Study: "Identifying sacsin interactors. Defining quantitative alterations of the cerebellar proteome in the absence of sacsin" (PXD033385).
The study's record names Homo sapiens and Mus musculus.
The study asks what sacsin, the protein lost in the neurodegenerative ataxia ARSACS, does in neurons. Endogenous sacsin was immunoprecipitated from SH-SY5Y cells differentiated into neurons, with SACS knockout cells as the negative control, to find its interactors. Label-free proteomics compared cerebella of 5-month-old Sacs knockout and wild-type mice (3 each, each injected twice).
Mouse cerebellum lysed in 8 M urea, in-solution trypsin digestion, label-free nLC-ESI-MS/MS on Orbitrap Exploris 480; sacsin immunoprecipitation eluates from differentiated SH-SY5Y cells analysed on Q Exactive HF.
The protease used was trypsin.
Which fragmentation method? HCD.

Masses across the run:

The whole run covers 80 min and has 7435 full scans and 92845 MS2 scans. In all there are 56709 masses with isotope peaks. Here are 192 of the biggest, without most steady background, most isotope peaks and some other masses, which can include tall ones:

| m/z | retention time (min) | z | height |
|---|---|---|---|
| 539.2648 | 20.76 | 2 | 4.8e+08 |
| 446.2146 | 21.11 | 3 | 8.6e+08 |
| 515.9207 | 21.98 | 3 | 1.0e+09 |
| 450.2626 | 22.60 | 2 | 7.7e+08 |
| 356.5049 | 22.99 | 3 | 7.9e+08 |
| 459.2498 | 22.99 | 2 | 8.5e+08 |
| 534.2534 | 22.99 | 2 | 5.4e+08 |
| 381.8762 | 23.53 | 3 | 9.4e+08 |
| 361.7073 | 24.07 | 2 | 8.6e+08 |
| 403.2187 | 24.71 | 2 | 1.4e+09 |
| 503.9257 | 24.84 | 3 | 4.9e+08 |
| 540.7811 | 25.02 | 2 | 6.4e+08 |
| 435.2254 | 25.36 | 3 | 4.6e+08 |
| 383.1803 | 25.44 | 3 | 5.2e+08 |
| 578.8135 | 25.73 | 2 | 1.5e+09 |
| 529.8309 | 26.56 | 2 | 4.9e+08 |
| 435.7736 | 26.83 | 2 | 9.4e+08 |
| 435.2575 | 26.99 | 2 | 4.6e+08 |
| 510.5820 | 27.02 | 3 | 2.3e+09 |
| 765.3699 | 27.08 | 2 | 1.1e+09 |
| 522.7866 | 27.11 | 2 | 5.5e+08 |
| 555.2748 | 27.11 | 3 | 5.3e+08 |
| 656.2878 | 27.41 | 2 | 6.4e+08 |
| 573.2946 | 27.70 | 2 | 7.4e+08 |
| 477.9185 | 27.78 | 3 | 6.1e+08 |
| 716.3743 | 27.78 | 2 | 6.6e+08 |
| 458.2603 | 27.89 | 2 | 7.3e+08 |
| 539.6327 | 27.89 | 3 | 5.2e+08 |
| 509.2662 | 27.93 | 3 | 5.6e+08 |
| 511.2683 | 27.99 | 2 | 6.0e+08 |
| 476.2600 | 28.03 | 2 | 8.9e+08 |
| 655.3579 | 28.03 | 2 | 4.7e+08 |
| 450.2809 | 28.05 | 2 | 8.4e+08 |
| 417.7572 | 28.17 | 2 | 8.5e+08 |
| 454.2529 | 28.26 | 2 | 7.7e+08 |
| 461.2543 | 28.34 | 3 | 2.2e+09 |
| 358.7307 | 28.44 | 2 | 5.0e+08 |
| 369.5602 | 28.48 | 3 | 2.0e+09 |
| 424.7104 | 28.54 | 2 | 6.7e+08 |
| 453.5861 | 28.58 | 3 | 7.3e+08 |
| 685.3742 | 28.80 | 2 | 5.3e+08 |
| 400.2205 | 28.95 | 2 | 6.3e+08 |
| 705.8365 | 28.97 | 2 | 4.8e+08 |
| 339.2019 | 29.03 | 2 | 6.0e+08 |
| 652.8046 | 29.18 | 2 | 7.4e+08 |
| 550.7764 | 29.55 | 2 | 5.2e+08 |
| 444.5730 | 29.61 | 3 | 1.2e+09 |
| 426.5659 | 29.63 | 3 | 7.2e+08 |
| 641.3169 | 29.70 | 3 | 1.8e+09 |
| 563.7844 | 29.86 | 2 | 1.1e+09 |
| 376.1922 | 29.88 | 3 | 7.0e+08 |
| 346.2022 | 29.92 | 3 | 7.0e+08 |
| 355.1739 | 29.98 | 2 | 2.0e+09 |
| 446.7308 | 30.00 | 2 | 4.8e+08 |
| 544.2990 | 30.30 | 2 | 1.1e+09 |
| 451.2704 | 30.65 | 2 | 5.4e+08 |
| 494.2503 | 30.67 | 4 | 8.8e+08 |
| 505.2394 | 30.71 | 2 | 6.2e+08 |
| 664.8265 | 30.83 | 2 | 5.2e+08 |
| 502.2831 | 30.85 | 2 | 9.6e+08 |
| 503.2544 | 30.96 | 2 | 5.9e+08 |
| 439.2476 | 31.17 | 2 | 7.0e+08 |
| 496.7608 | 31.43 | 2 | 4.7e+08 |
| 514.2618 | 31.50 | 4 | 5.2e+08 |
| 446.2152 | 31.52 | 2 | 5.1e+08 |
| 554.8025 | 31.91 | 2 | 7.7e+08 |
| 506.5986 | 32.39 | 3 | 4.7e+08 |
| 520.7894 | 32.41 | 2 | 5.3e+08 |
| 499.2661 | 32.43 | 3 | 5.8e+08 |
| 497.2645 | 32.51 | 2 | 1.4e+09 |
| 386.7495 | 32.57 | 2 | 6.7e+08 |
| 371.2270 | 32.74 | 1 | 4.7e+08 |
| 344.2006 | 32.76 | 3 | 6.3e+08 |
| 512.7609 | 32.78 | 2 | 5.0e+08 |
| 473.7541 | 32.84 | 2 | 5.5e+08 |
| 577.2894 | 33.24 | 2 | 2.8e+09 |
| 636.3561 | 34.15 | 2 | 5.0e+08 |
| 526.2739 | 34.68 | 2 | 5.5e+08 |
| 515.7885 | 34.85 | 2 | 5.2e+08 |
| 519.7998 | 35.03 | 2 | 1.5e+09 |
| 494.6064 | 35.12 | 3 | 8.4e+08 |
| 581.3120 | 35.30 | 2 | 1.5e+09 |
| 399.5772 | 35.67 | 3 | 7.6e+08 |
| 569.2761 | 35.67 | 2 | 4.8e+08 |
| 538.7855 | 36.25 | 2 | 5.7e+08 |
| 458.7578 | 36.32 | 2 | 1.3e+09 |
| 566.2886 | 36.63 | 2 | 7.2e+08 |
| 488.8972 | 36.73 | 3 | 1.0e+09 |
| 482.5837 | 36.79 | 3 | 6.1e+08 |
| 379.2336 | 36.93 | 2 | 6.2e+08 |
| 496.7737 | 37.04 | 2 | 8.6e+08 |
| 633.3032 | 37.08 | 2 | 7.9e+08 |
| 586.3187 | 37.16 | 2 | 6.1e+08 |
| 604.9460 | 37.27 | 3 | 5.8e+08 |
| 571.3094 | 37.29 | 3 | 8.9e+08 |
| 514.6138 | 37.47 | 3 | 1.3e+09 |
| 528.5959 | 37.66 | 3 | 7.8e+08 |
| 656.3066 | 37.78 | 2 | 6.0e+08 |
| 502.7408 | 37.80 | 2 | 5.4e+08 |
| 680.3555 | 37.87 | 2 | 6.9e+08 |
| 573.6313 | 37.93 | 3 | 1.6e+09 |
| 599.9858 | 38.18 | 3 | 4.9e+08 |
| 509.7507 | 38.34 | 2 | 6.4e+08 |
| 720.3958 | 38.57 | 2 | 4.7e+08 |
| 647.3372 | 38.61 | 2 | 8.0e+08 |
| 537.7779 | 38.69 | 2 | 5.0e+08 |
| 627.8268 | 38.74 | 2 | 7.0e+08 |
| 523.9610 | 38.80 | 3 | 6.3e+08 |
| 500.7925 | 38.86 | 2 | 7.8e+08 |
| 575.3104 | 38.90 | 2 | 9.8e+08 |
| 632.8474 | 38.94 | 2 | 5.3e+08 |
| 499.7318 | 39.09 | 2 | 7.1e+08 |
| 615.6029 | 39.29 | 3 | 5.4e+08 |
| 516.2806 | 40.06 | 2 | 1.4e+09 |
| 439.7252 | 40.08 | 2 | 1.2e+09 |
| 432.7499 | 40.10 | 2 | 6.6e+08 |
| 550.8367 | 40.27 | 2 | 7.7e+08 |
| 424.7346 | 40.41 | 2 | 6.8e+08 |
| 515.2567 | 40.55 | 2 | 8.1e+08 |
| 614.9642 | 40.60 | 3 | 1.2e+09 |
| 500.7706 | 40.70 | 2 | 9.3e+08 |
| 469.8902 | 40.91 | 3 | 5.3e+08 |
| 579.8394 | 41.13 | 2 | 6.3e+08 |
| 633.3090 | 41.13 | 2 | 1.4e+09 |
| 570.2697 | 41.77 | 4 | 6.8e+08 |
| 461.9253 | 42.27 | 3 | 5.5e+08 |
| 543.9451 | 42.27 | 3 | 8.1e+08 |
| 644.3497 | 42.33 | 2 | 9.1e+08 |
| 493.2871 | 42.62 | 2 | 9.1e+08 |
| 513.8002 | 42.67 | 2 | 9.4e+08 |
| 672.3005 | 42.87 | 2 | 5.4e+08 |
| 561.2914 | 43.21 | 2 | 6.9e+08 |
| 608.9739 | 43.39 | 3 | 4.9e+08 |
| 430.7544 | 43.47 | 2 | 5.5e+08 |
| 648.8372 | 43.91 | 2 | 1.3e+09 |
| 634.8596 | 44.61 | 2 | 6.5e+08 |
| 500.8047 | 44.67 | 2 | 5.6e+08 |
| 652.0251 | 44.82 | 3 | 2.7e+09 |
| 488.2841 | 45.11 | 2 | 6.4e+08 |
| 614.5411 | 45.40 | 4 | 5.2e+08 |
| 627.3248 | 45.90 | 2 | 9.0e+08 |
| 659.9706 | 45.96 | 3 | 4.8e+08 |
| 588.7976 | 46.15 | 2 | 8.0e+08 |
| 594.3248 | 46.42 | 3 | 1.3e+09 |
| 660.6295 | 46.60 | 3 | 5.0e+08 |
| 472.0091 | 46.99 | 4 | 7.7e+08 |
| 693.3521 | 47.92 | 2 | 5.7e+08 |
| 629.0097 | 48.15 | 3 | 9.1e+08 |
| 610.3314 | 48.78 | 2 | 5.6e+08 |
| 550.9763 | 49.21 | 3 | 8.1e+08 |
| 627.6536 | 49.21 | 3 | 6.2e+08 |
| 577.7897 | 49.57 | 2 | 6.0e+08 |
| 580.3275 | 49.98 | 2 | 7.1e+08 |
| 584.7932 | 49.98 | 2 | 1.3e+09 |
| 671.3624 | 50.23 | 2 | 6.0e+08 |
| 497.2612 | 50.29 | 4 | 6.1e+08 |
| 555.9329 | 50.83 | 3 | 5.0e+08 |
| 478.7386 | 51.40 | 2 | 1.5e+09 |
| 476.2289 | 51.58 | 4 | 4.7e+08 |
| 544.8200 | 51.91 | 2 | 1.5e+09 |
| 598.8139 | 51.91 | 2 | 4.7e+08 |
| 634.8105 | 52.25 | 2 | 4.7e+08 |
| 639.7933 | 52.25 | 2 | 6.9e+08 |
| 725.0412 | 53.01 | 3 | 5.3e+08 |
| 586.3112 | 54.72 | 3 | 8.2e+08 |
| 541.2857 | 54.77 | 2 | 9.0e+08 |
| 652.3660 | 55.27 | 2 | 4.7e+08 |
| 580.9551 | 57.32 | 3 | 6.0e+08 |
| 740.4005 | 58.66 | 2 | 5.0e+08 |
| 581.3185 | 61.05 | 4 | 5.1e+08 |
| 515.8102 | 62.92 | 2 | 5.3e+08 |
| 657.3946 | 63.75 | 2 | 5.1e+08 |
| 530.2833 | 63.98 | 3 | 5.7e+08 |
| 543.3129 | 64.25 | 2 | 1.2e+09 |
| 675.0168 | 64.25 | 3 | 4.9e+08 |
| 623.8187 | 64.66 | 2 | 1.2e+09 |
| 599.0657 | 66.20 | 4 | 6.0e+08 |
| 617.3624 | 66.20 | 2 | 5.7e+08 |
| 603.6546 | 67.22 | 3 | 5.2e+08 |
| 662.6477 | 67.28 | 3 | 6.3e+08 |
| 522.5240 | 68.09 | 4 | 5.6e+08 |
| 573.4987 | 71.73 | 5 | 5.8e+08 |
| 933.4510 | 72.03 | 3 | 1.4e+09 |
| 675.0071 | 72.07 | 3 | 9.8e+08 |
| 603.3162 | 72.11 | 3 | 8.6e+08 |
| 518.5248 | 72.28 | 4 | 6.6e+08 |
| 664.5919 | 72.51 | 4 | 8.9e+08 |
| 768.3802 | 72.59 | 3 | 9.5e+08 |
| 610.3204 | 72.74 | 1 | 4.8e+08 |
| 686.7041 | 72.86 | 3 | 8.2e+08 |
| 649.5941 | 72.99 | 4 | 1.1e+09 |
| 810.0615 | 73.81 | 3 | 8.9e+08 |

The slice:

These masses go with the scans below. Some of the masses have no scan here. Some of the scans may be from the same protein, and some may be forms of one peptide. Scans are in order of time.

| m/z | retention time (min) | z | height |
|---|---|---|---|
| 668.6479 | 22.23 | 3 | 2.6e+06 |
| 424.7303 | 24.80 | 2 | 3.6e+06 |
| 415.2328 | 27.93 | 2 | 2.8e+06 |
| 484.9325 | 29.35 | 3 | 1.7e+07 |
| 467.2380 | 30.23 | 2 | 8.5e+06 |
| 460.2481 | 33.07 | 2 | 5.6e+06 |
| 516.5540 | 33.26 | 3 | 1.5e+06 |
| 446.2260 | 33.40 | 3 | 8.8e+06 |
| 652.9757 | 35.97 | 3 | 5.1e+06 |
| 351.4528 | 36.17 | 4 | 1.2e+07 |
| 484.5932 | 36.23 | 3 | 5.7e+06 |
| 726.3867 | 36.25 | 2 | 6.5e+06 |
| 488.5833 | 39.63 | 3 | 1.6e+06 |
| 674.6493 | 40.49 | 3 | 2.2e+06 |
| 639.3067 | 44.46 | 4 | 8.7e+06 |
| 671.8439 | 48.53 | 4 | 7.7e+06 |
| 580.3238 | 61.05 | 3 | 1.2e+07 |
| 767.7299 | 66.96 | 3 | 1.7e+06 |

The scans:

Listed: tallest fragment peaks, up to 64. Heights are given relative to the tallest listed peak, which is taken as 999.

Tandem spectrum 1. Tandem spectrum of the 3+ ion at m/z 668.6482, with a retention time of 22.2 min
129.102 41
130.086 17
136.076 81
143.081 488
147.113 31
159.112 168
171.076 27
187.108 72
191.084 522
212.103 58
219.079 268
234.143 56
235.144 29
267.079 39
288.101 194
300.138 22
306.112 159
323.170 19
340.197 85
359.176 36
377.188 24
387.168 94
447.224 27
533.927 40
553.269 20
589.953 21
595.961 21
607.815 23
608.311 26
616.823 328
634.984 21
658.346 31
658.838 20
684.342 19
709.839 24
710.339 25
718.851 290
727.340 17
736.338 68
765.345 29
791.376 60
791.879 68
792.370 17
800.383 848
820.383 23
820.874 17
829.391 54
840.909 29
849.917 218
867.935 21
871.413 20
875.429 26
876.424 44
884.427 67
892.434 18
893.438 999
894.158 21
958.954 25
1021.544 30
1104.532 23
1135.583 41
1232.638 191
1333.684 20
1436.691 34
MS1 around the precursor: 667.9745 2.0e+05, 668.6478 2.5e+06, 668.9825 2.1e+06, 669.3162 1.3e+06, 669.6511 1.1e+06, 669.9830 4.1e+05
Peak identities:
mz,ion
147.113,y1 +K
234.143,y2 +S
553.269,y5 +TSM
893.438,y8 +PSR
447.224,y8²⁺
1021.544,y9 +K
1135.583,y10 +N
1232.638,y11 +P
616.823,y11²⁺
1333.684,y12 +T
1436.691,y13 +C
718.851,y13²⁺
800.383,y14²⁺ +Y
849.917,y15²⁺ +V
595.961,y16³⁺ +S
958.954,y17²⁺ +M
219.079,b2 +SM
306.112,b3 +S
820.383,b15²⁺
129.102,y1-H2O
130.086,y1-NH3
875.429,y8-H2O
876.424,y8-NH3
607.815,y11-H2O²⁺
608.311,y11-NH3²⁺
658.346,y12-H2O²⁺
658.838,y12-NH3²⁺
709.839,y13-H2O²⁺
710.339,y13-NH3²⁺
791.376,y14-H2O²⁺
791.879,y14-NH3²⁺
840.909,y15-H2O²⁺
884.427,y16-H2O²⁺
288.101,b3-H2O
387.168,b4-H2O
191.084,a2
159.112,int(SV-CO)
187.108,int(SV)
212.103,int(PN)
267.079,int(YC)
340.197,int(PNK)
136.076,Imm-Y
Putative peptide: SMSVYCTPNKPSRTSMSK - high

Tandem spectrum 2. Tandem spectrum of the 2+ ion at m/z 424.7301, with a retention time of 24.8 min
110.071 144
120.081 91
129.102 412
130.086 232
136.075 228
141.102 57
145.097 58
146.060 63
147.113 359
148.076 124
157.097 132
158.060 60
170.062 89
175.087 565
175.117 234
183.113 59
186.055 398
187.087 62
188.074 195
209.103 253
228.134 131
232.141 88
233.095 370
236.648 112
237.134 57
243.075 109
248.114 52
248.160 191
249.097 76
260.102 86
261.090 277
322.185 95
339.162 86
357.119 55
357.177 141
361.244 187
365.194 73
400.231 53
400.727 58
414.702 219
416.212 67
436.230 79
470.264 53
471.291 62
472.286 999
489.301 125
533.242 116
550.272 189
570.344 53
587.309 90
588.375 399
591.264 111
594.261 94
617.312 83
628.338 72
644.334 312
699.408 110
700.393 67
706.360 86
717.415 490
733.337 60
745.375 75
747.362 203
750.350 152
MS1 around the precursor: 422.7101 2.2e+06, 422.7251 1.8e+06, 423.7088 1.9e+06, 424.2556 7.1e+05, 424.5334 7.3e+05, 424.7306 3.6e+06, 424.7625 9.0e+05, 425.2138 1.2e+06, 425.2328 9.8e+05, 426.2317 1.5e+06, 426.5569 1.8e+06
Peak identities:
mz,ion
147.113,y1 +K
248.160,y2 +T
361.244,y3 +L
489.301,y4 +Q
588.375,y5 +V
717.415,y6 +E
261.090,b2 +ME
129.102,y1-H2O
130.086,y1-NH3
471.291,y4-H2O
699.408,y6-H2O
700.393,y6-NH3
233.095,a2
416.212,precursor-NH3²⁺
357.177,int(EVQ)
470.264,int(EVQL)
Putative peptide: MEVQLTK - high

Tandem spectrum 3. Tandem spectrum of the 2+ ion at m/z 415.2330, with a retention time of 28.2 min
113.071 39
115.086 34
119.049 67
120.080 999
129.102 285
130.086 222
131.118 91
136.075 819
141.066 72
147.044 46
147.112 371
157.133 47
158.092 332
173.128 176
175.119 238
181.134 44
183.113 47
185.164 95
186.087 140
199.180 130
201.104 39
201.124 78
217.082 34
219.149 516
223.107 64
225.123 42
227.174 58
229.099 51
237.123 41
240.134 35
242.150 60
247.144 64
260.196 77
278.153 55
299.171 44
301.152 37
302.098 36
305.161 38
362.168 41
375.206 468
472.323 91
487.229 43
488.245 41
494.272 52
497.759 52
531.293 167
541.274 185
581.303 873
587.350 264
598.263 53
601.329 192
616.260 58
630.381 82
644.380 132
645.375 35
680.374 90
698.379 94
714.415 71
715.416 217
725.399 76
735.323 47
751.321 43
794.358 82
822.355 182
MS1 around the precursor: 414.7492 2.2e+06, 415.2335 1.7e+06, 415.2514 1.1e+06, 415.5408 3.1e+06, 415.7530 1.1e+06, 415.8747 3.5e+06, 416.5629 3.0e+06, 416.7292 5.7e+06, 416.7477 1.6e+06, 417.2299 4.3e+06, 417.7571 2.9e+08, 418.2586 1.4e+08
Peak identities:
mz,ion
147.112,y1 +K
278.153,y2 +M
375.206,y3 +P
531.293,y5 +GV
644.380,y6 +L
715.416,y7 +A
186.087,b2 +NA
299.171,b3 +L
129.102,y1-H2O
130.086,y1-NH3
158.092,a2
242.150,int(ALG)
Putative peptide: NALGVPMK - high

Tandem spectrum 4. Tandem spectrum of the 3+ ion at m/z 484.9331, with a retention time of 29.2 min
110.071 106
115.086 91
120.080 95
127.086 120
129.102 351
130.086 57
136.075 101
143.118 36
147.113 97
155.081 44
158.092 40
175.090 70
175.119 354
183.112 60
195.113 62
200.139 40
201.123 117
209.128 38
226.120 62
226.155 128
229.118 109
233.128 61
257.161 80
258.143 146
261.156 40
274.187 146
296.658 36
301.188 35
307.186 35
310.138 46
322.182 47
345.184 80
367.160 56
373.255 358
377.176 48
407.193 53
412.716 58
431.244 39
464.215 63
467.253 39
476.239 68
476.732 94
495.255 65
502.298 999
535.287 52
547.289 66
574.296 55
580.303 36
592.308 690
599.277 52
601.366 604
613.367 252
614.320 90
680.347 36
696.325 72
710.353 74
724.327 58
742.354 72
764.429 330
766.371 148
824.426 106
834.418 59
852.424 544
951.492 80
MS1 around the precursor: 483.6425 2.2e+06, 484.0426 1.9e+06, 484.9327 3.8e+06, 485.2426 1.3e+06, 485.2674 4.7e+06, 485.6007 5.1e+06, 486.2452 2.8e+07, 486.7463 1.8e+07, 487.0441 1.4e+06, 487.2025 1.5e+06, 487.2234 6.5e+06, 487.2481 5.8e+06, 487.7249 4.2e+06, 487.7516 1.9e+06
Peak identities:
mz,ion
175.119,y1 +R
274.187,y2 +V
373.255,y3 +V
502.298,y4 +E
601.366,y5 +V
301.188,y5²⁺
764.429,y6 +Y
431.244,y7²⁺ +P
614.320,y11²⁺
226.155,b2 +KP
535.287,b5 +PPD
592.308,b6 +G
296.658,b6²⁺
345.184,b7²⁺ +P
852.424,b8 +Y
951.492,b9 +V
158.092,y1-NH3
257.161,y2-NH3
209.128,b2-NH3
574.296,b6-H2O
834.418,b8-H2O
824.426,a8
127.086,int(GP-CO)
155.081,int(GP)
195.113,int(PP)
201.123,int(VE-CO)
229.118,int(VE)
310.138,int(PPD)
367.160,int(PPDG)
407.193,int(PPPD)
464.215,int(PPPDG)
136.075,Imm-Y
Putative peptide: KPPPDGPYVEVVR - high

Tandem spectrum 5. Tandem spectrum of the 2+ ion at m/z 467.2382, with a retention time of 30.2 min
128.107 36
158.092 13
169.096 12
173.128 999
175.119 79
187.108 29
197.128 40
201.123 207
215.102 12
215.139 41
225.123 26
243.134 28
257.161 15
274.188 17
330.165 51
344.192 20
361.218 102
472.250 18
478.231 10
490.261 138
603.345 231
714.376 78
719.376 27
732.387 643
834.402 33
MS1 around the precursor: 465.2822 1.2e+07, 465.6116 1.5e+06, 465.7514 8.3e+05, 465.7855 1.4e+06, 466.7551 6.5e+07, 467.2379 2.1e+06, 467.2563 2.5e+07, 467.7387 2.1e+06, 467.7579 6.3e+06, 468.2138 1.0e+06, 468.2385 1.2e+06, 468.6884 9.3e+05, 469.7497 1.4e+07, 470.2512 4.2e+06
Peak identities:
mz,ion
478.231,y4
719.376,y7 +GAL
834.402,y8 +D
215.102,b2 +VD
187.108,a2
Putative peptide: VDGALCLDK - medium; or ELSEAEVR with an M+1 precursor - very low
More than one sequence is compatible with the scan.

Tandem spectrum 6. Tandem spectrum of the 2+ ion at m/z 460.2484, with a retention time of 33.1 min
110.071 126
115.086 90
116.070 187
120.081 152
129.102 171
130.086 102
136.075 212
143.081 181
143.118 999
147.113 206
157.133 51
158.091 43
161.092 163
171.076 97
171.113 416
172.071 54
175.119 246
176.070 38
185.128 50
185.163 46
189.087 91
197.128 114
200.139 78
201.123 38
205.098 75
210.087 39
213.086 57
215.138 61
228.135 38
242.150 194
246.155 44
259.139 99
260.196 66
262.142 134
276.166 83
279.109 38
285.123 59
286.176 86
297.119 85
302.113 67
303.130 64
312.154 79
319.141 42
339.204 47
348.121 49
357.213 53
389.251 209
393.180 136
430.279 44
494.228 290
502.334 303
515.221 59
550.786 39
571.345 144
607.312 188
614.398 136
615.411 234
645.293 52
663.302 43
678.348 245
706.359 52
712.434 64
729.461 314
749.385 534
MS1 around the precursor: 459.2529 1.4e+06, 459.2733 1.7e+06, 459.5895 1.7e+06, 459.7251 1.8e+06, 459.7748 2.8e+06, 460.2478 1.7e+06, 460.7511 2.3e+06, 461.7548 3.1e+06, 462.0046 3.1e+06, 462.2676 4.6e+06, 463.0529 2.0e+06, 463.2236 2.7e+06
Peak identities:
mz,ion
147.113,y1 +K
262.142,y2 +D
393.180,y3 +M
494.228,y4 +T
607.312,y5 +I
678.348,y6 +A
749.385,y7 +A
171.113,b2 +GL
242.150,b3 +A
129.102,y1-H2O
130.086,y1-NH3
143.118,a2
115.086,int(AA-CO)
143.081,int(AA)
157.133,int(LA-CO)
185.128,int(LA)
197.128,int(IT-H2O)
215.138,int(IT)
286.176,int(AIT)
348.121,int(TMD)
357.213,int(AAIT)
Putative peptide: GLAAITMDK - high

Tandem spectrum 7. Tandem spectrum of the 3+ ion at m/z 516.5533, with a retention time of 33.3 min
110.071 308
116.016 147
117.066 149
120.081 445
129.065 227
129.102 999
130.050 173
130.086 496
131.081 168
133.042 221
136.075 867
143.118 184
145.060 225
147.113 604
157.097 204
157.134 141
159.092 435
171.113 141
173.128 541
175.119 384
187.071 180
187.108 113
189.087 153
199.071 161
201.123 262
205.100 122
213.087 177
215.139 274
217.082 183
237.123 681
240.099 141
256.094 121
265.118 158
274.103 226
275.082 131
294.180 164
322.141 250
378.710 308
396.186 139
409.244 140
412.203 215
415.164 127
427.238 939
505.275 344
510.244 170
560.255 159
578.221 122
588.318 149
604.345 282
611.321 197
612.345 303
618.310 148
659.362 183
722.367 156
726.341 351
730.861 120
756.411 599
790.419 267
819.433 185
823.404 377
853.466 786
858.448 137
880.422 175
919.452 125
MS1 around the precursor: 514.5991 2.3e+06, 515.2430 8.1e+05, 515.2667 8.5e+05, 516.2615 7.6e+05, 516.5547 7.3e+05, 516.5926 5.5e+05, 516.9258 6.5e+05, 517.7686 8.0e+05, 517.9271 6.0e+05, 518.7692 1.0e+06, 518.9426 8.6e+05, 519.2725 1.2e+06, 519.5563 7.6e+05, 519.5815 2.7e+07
Peak identities:
mz,ion
147.113,y1 +K
409.244,y3 +YV
611.321,y5 +AM
726.341,y6 +D
823.404,y7 +P
412.203,y7²⁺
880.422,y8 +G
265.118,b2 +TY
322.141,b3 +G
129.102,y1-H2O
130.086,y1-NH3
237.123,a2
275.082,int(GGC[+57.0215])
415.164,int(PDAM)
133.042,Imm-C(cam)
136.075,Imm-Y
Putative peptide: TYGGC[+57.0215]EGPDAMYVK - high

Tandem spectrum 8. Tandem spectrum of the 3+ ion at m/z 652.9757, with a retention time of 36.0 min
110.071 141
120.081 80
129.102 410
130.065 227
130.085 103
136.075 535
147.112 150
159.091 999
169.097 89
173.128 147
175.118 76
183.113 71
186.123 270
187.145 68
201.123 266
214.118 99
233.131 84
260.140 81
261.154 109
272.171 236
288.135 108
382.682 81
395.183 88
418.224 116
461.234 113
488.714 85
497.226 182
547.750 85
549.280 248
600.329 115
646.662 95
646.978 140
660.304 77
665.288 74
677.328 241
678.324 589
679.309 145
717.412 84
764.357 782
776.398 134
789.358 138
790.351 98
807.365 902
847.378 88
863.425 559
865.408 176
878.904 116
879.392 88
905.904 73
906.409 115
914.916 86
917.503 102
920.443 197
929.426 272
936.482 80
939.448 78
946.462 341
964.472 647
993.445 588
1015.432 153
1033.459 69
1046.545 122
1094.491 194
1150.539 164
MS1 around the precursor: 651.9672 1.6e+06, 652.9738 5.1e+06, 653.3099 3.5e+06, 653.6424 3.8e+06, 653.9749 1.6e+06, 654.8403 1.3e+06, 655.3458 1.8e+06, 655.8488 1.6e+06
Peak identities:
mz,ion
147.112,y1 +K
549.280,y4 +MRD
678.324,y5 +E
807.365,y6 +E
993.445,y7 +W
497.226,y7²⁺
1094.491,y8 +T
547.750,y8²⁺
878.904,y13²⁺
929.426,y14²⁺ +T
201.123,b2 +VT
764.357,b6
382.682,b6²⁺
863.425,b7 +V
964.472,b8 +T
905.904,b14²⁺
129.102,y1-H2O
130.085,y1-NH3
789.358,y6-H2O
395.183,y6-H2O²⁺
488.714,y7-NH3²⁺
183.113,b2-H2O
946.462,b8-H2O
173.128,a2
936.482,a8
260.140,int(TW-CO)
288.135,int(TW)
136.075,Imm-Y
159.091,Imm-W
906.409,b14²⁺ 13C
Putative peptide: VTERYDVTWEEMRDK - high

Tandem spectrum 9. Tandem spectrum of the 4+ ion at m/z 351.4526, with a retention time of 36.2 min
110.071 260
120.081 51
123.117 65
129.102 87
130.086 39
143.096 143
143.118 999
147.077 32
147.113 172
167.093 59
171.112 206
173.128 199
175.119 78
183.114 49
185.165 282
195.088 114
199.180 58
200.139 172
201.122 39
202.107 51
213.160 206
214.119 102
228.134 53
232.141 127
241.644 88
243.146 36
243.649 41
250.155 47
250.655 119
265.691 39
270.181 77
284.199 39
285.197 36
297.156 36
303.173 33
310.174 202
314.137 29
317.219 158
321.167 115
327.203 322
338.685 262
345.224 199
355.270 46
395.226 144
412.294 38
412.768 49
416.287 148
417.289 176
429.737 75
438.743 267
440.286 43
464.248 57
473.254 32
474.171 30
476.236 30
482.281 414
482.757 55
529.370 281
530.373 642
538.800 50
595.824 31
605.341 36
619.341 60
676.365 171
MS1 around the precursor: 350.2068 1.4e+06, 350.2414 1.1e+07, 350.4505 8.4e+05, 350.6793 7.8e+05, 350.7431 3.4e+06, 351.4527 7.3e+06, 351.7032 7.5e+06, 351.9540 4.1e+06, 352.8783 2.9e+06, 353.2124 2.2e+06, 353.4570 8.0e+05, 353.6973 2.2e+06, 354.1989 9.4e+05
Peak identities:
mz,ion
175.119,y1 +R
232.141,y2 +G
345.224,y3 +L
482.281,y4 +H
241.644,y4²⁺
619.341,y5 +H
310.174,y5²⁺
676.365,y6 +G
338.685,y6²⁺
395.226,y7²⁺ +L
438.743,y8²⁺ +S
538.800,y10²⁺ +LS
595.824,y11²⁺ +N
213.160,b2 +IV
327.203,b3 +N
440.286,b4 +L
429.737,y8-H2O²⁺
473.254,y9-H2O²⁺
185.165,a2
412.294,a4
110.071,Imm-H
Putative peptide: IVNLSSLGHHLGR - high

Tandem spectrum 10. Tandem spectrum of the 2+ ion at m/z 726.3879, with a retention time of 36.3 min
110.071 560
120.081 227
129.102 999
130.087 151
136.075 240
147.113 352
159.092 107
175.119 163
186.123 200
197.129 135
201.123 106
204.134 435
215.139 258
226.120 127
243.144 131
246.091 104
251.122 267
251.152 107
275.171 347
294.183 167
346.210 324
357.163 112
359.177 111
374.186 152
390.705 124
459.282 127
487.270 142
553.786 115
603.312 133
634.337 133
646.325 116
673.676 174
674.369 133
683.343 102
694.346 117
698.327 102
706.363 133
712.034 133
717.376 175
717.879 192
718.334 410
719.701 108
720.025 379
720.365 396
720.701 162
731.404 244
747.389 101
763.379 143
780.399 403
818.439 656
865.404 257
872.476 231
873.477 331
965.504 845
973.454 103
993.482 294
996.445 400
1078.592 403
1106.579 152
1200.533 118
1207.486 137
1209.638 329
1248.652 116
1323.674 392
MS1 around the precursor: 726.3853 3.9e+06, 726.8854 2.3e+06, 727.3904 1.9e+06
Peak identities:
mz,ion
147.113,y1 +K
204.134,y2 +G
275.171,y3 +A
346.210,y4 +A
731.404,y8
818.439,y9 +S
965.504,y10 +F
1078.592,y11 +L
1209.638,y12 +M
1323.674,y13 +N
243.144,b2 +KN
374.186,b3 +M
487.270,b4 +L
634.337,b5 +F
993.482,b9
553.786,b10²⁺ +I
1248.652,b12 +AA
129.102,y1-H2O
130.087,y1-NH3
186.123,y2-H2O
226.120,b2-NH3
357.163,b3-NH3
717.376,precursor-H2O²⁺
717.879,precursor-NH3²⁺
246.091,int(NM)
359.177,int(NML)
120.081,Imm-F
Putative peptide: KNMLFSGTNIAAGK - high

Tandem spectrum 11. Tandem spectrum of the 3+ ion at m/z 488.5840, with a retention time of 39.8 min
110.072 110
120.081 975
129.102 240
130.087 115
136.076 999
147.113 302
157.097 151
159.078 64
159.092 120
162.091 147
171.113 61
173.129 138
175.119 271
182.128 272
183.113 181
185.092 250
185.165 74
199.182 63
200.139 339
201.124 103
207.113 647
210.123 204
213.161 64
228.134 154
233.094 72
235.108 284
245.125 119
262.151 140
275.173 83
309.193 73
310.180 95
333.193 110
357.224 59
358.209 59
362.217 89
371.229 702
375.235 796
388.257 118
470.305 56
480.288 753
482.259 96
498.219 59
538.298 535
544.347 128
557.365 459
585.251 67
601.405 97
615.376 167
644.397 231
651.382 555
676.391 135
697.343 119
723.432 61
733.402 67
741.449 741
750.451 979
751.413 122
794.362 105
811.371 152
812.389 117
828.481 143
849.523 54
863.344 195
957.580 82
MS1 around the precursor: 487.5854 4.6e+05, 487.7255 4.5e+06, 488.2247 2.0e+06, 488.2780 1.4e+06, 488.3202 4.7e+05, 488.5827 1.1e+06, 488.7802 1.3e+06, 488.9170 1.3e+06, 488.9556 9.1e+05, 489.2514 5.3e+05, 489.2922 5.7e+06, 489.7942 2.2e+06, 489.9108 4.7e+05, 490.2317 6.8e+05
Peak identities:
mz,ion
175.119,y1 +R
262.151,y2 +S
375.235,y3 +L
601.405,y5 +LI
185.092,b3²⁺ +[-18.0106]-EKE
498.219,b4 +E
585.251,b5 +S
863.344,b7 +YD
245.125,y2-NH3
357.224,y3-H2O
358.209,y3-NH3
470.305,y4-H2O
136.076,Imm-Y
Putative peptide: [-18.0106]-EKEESYDLILSR - low

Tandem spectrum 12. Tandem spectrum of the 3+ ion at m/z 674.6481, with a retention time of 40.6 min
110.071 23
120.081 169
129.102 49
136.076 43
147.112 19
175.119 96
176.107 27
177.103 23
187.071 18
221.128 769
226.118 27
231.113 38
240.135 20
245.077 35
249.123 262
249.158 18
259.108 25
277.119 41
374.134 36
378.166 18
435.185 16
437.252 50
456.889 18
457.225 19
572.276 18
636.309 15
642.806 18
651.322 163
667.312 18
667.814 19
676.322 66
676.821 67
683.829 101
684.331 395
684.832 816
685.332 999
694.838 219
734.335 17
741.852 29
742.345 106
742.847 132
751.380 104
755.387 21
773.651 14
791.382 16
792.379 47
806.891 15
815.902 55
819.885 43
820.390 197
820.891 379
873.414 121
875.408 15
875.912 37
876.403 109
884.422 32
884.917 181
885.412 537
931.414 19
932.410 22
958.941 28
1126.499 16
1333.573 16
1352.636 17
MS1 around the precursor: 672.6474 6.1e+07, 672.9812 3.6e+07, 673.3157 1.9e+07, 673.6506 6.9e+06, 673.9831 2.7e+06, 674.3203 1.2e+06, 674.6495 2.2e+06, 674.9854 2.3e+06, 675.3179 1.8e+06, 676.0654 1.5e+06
Peak identities:
mz,ion
175.119,y1 +R
651.322,y12²⁺
694.838,y13²⁺ +S
751.380,y14²⁺ +L
815.902,y15²⁺ +E
873.414,y16²⁺ +D
277.119,b2 +EF
642.806,y12-NH3²⁺
806.891,y15-H2O²⁺
259.108,b2-H2O
374.134,b3-H2O
249.123,a2
120.081,Imm-F
Putative peptide: EFDELSPSAQRDACLNAR - fairly high

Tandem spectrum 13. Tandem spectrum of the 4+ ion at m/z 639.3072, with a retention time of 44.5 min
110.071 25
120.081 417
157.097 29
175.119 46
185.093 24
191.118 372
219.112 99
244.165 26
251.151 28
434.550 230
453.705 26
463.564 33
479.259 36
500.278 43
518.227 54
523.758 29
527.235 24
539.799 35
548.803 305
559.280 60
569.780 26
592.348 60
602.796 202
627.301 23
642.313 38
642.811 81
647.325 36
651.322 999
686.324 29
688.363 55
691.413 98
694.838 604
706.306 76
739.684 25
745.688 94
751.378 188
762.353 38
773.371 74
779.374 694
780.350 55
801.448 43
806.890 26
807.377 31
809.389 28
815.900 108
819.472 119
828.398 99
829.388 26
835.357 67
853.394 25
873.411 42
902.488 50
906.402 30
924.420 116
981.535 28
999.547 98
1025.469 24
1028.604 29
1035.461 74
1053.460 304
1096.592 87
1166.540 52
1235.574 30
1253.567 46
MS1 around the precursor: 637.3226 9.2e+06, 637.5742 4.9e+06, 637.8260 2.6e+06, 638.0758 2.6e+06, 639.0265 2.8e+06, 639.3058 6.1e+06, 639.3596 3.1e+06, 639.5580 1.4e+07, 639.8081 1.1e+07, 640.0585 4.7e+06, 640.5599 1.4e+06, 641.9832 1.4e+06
Compared with scan 12, the neutral mass is about 532.28 Da heavier. The peaks in common include that scan's y1, y12²⁺, y13²⁺, y14²⁺, y15²⁺ and y16²⁺. Moved by the same mass: that scan's b2 to 809.389 (b7 here).
Peak identities:
mz,ion
175.119,y1 +R
647.325,y6
762.353,y7 +D
523.758,y9²⁺ +QR
559.280,y10²⁺ +A
602.796,y11²⁺ +S
651.322,y12²⁺ +P
434.550,y12³⁺
694.838,y13²⁺ +S
463.564,y13³⁺
751.378,y14²⁺ +L
815.900,y15²⁺ +E
873.411,y16²⁺ +D
745.688,y20³⁺
779.374,y21³⁺ +T
828.398,y22³⁺ +F
219.112,b2 +AF
809.389,b7
924.420,b8 +D
1053.460,b9 +E
527.235,b9²⁺
1166.540,b10 +L
1253.567,b11 +S
627.301,b11²⁺
642.313,y12-H2O²⁺
642.811,y12-NH3²⁺
686.324,y13-NH3²⁺
806.890,y15-H2O²⁺
807.377,y15-NH3²⁺
906.402,b8-H2O
453.705,b8-H2O²⁺
1035.461,b9-H2O
518.227,b9-H2O²⁺
1235.574,b11-H2O
191.118,a2
1025.469,a9
157.097,int(SP-CO)
185.093,int(SP)
120.081,Imm-F
Putative peptide: AFTGREFDELSPSAQRDACLNAR - high

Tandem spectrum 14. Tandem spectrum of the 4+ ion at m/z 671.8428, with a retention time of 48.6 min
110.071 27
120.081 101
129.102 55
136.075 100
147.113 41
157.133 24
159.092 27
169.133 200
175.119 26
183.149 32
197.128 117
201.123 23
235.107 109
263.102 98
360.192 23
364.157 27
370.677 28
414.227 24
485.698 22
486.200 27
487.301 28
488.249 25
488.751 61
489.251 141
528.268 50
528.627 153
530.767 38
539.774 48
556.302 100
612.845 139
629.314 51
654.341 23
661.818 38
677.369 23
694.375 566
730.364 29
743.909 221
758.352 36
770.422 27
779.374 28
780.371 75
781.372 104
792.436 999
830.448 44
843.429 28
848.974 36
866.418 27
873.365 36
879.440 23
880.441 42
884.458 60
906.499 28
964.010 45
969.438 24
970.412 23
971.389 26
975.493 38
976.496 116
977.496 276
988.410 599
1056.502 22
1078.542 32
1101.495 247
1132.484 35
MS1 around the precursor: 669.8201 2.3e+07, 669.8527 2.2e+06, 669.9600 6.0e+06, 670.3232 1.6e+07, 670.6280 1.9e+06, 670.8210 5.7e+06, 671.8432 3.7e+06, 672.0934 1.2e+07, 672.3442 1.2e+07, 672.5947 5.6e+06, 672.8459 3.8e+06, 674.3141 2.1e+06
Peak identities:
mz,ion
175.119,y1 +R
884.458,y9
556.302,y11²⁺ +AR
612.845,y12²⁺ +L
694.375,y13²⁺ +Y
743.909,y14²⁺ +V
792.436,y15²⁺ +P
528.627,y15³⁺
848.974,y16²⁺ +L
906.499,y17²⁺ +D
964.010,y18²⁺ +D
843.429,y23³⁺
414.227,b3 +RAW
528.268,b4 +N
629.314,b5 +T
758.352,b6 +E
988.410,b8 +DD
1101.495,b9 +L
370.677,b6-H2O²⁺
971.389,b8-NH3
486.200,b8-NH3²⁺
730.364,a6
169.133,int(PV-CO)
197.128,int(PV)
360.192,int(PVY)
136.075,Imm-Y
159.092,Imm-W
Putative peptide: RAWNTEDDLPVYLARPGSAAQTPR - high

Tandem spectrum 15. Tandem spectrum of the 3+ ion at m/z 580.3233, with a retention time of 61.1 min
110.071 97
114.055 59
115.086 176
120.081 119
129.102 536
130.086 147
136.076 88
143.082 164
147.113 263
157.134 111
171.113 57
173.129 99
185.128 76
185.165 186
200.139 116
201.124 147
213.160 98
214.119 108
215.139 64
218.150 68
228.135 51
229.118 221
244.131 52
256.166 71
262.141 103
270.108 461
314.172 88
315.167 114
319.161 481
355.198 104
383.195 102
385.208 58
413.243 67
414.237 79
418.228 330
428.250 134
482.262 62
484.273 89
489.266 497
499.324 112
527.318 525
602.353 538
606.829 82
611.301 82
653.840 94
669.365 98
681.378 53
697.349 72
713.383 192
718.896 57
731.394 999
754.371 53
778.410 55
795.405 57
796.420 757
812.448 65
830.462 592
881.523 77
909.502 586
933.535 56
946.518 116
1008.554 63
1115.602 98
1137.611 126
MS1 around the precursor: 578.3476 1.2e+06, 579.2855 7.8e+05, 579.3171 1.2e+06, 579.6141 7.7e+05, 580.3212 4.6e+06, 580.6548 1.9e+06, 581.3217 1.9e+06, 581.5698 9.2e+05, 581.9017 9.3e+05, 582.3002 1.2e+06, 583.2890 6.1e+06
Peak identities:
mz,ion
147.113,y1 +K
262.141,y2 +D
319.161,y3 +G
418.228,y4 +V
489.266,y5 +A
602.353,y6 +I
731.394,y7 +E
830.462,y8 +V
1115.602,y11 +GDI
606.829,y12²⁺ +P
200.139,b2 +AK
315.167,b3 +D
428.250,b4 +I
527.318,b5 +V
796.420,b8 +PGD
909.502,b9 +I
1137.611,b11 +VE
129.102,y1-H2O
130.086,y1-NH3
244.131,y2-H2O
713.383,y7-H2O
812.448,y8-H2O
778.410,b8-H2O
499.324,a5
157.134,int(IA-CO)
171.113,int(AV)
185.128,int(IA)
185.165,int(IV-CO)
201.124,int(DI-CO)
213.160,int(IV)
228.135,int(AVG)
229.118,int(DI)
270.108,int(PGD)
314.172,int(EIA)
383.195,int(PGDI)
385.208,int(GDIV)
413.243,int(VEIA)
482.262,int(PGDIV)
611.301,int(PGDIVE)
Putative peptide: AKDIVPGDIVEIAVGDK - high

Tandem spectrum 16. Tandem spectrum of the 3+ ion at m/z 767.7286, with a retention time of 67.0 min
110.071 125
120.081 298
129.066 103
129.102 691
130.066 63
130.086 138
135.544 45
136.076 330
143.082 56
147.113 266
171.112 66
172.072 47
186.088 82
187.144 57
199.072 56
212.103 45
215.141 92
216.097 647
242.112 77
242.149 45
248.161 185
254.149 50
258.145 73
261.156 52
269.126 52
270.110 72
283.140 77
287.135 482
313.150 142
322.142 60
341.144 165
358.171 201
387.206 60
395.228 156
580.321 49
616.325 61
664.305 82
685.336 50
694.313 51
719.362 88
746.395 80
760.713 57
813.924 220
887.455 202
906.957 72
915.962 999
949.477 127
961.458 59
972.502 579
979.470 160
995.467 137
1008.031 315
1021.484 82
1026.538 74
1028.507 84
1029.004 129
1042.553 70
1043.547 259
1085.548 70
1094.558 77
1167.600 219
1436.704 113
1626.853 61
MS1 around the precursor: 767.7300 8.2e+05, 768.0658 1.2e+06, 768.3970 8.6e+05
Peak identities:
mz,ion
147.113,y1 +K
248.161,y2 +T
395.228,y3 +F
1167.600,y9
1626.853,y13
813.924,y13²⁺
887.455,y14²⁺ +F
915.962,y15²⁺ +G
972.502,y16²⁺ +L
1008.031,y17²⁺ +A
1043.547,y18²⁺ +A
216.097,b2 +TN
287.135,b3 +A
358.171,b4 +A
1021.484,b10
129.102,y1-H2O
130.086,y1-NH3
906.957,y15-H2O²⁺
199.072,b2-NH3
269.126,b3-H2O
270.110,b3-NH3
341.144,b4-NH3
143.082,int(AA)
171.112,int(LG)
186.088,int(NA)
242.149,int(ALG)
120.081,Imm-F
136.076,Imm-Y
Putative peptide: TNAALGFSQMLPRDQYLFTK - high

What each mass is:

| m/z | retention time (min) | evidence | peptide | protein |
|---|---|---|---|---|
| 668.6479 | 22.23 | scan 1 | SMSVYCTPNKPSRTSMSK | Atp2a2 |
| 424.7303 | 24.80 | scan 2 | MEVQLTK | Vps13c |
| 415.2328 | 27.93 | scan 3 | NALGVPMK | Vps13c |
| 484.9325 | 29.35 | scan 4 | KPPPDGPYVEVVR | Gsta4 |
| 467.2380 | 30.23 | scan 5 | VDGALCLDK (uncertain) | Hpx, if the peptide is right |
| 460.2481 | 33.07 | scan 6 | GLAAITMDK | Vps13c |
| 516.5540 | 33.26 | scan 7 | TYGGC[+57.0215]EGPDAMYVK | Eloc |
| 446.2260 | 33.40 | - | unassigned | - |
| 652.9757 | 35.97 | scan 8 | VTERYDVTWEEMRDK | Emc2 |
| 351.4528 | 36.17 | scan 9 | IVNLSSLGHHLGR | Rdh11 |
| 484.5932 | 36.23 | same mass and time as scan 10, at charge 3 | KNMLFSGTNIAAGK | Atp2a2 (or a close relative) |
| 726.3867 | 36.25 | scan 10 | KNMLFSGTNIAAGK | Atp2a2 (or a close relative) |
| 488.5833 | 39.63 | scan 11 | [-18.0106]-EKEESYDLILSR (only a guess) | Gsta4, if the peptide is right |
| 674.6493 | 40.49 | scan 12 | EFDELSPSAQRDACLNAR | Atp2a2 |
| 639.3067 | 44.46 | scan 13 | AFTGREFDELSPSAQRDACLNAR | Atp2a2 |
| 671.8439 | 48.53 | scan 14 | RAWNTEDDLPVYLARPGSAAQTPR | Crmp1 |
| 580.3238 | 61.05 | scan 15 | AKDIVPGDIVEIAVGDK | Atp2a2 |
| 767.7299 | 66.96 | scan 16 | TNAALGFSQMLPRDQYLFTK | Spg7 |

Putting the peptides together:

- Scans 1, 10, 12, 13 and 15: 5 peptides of Sarcoplasmic/endoplasmic reticulum calcium ATPase 2 (Atp2a2, O55143). These scans cover residues 142-158, 205-218, 493-510 and 651-673 of its 1044 residues. 1 of the peptides could also come from a close relative.
- Scans 2, 3 and 6: 3 peptides of Intermembrane lipid transfer protein VPS13C (Vps13c, Q8BX70). These scans cover residues 1290-1296, 2423-2430 and 3483-3491 of its 3748 residues.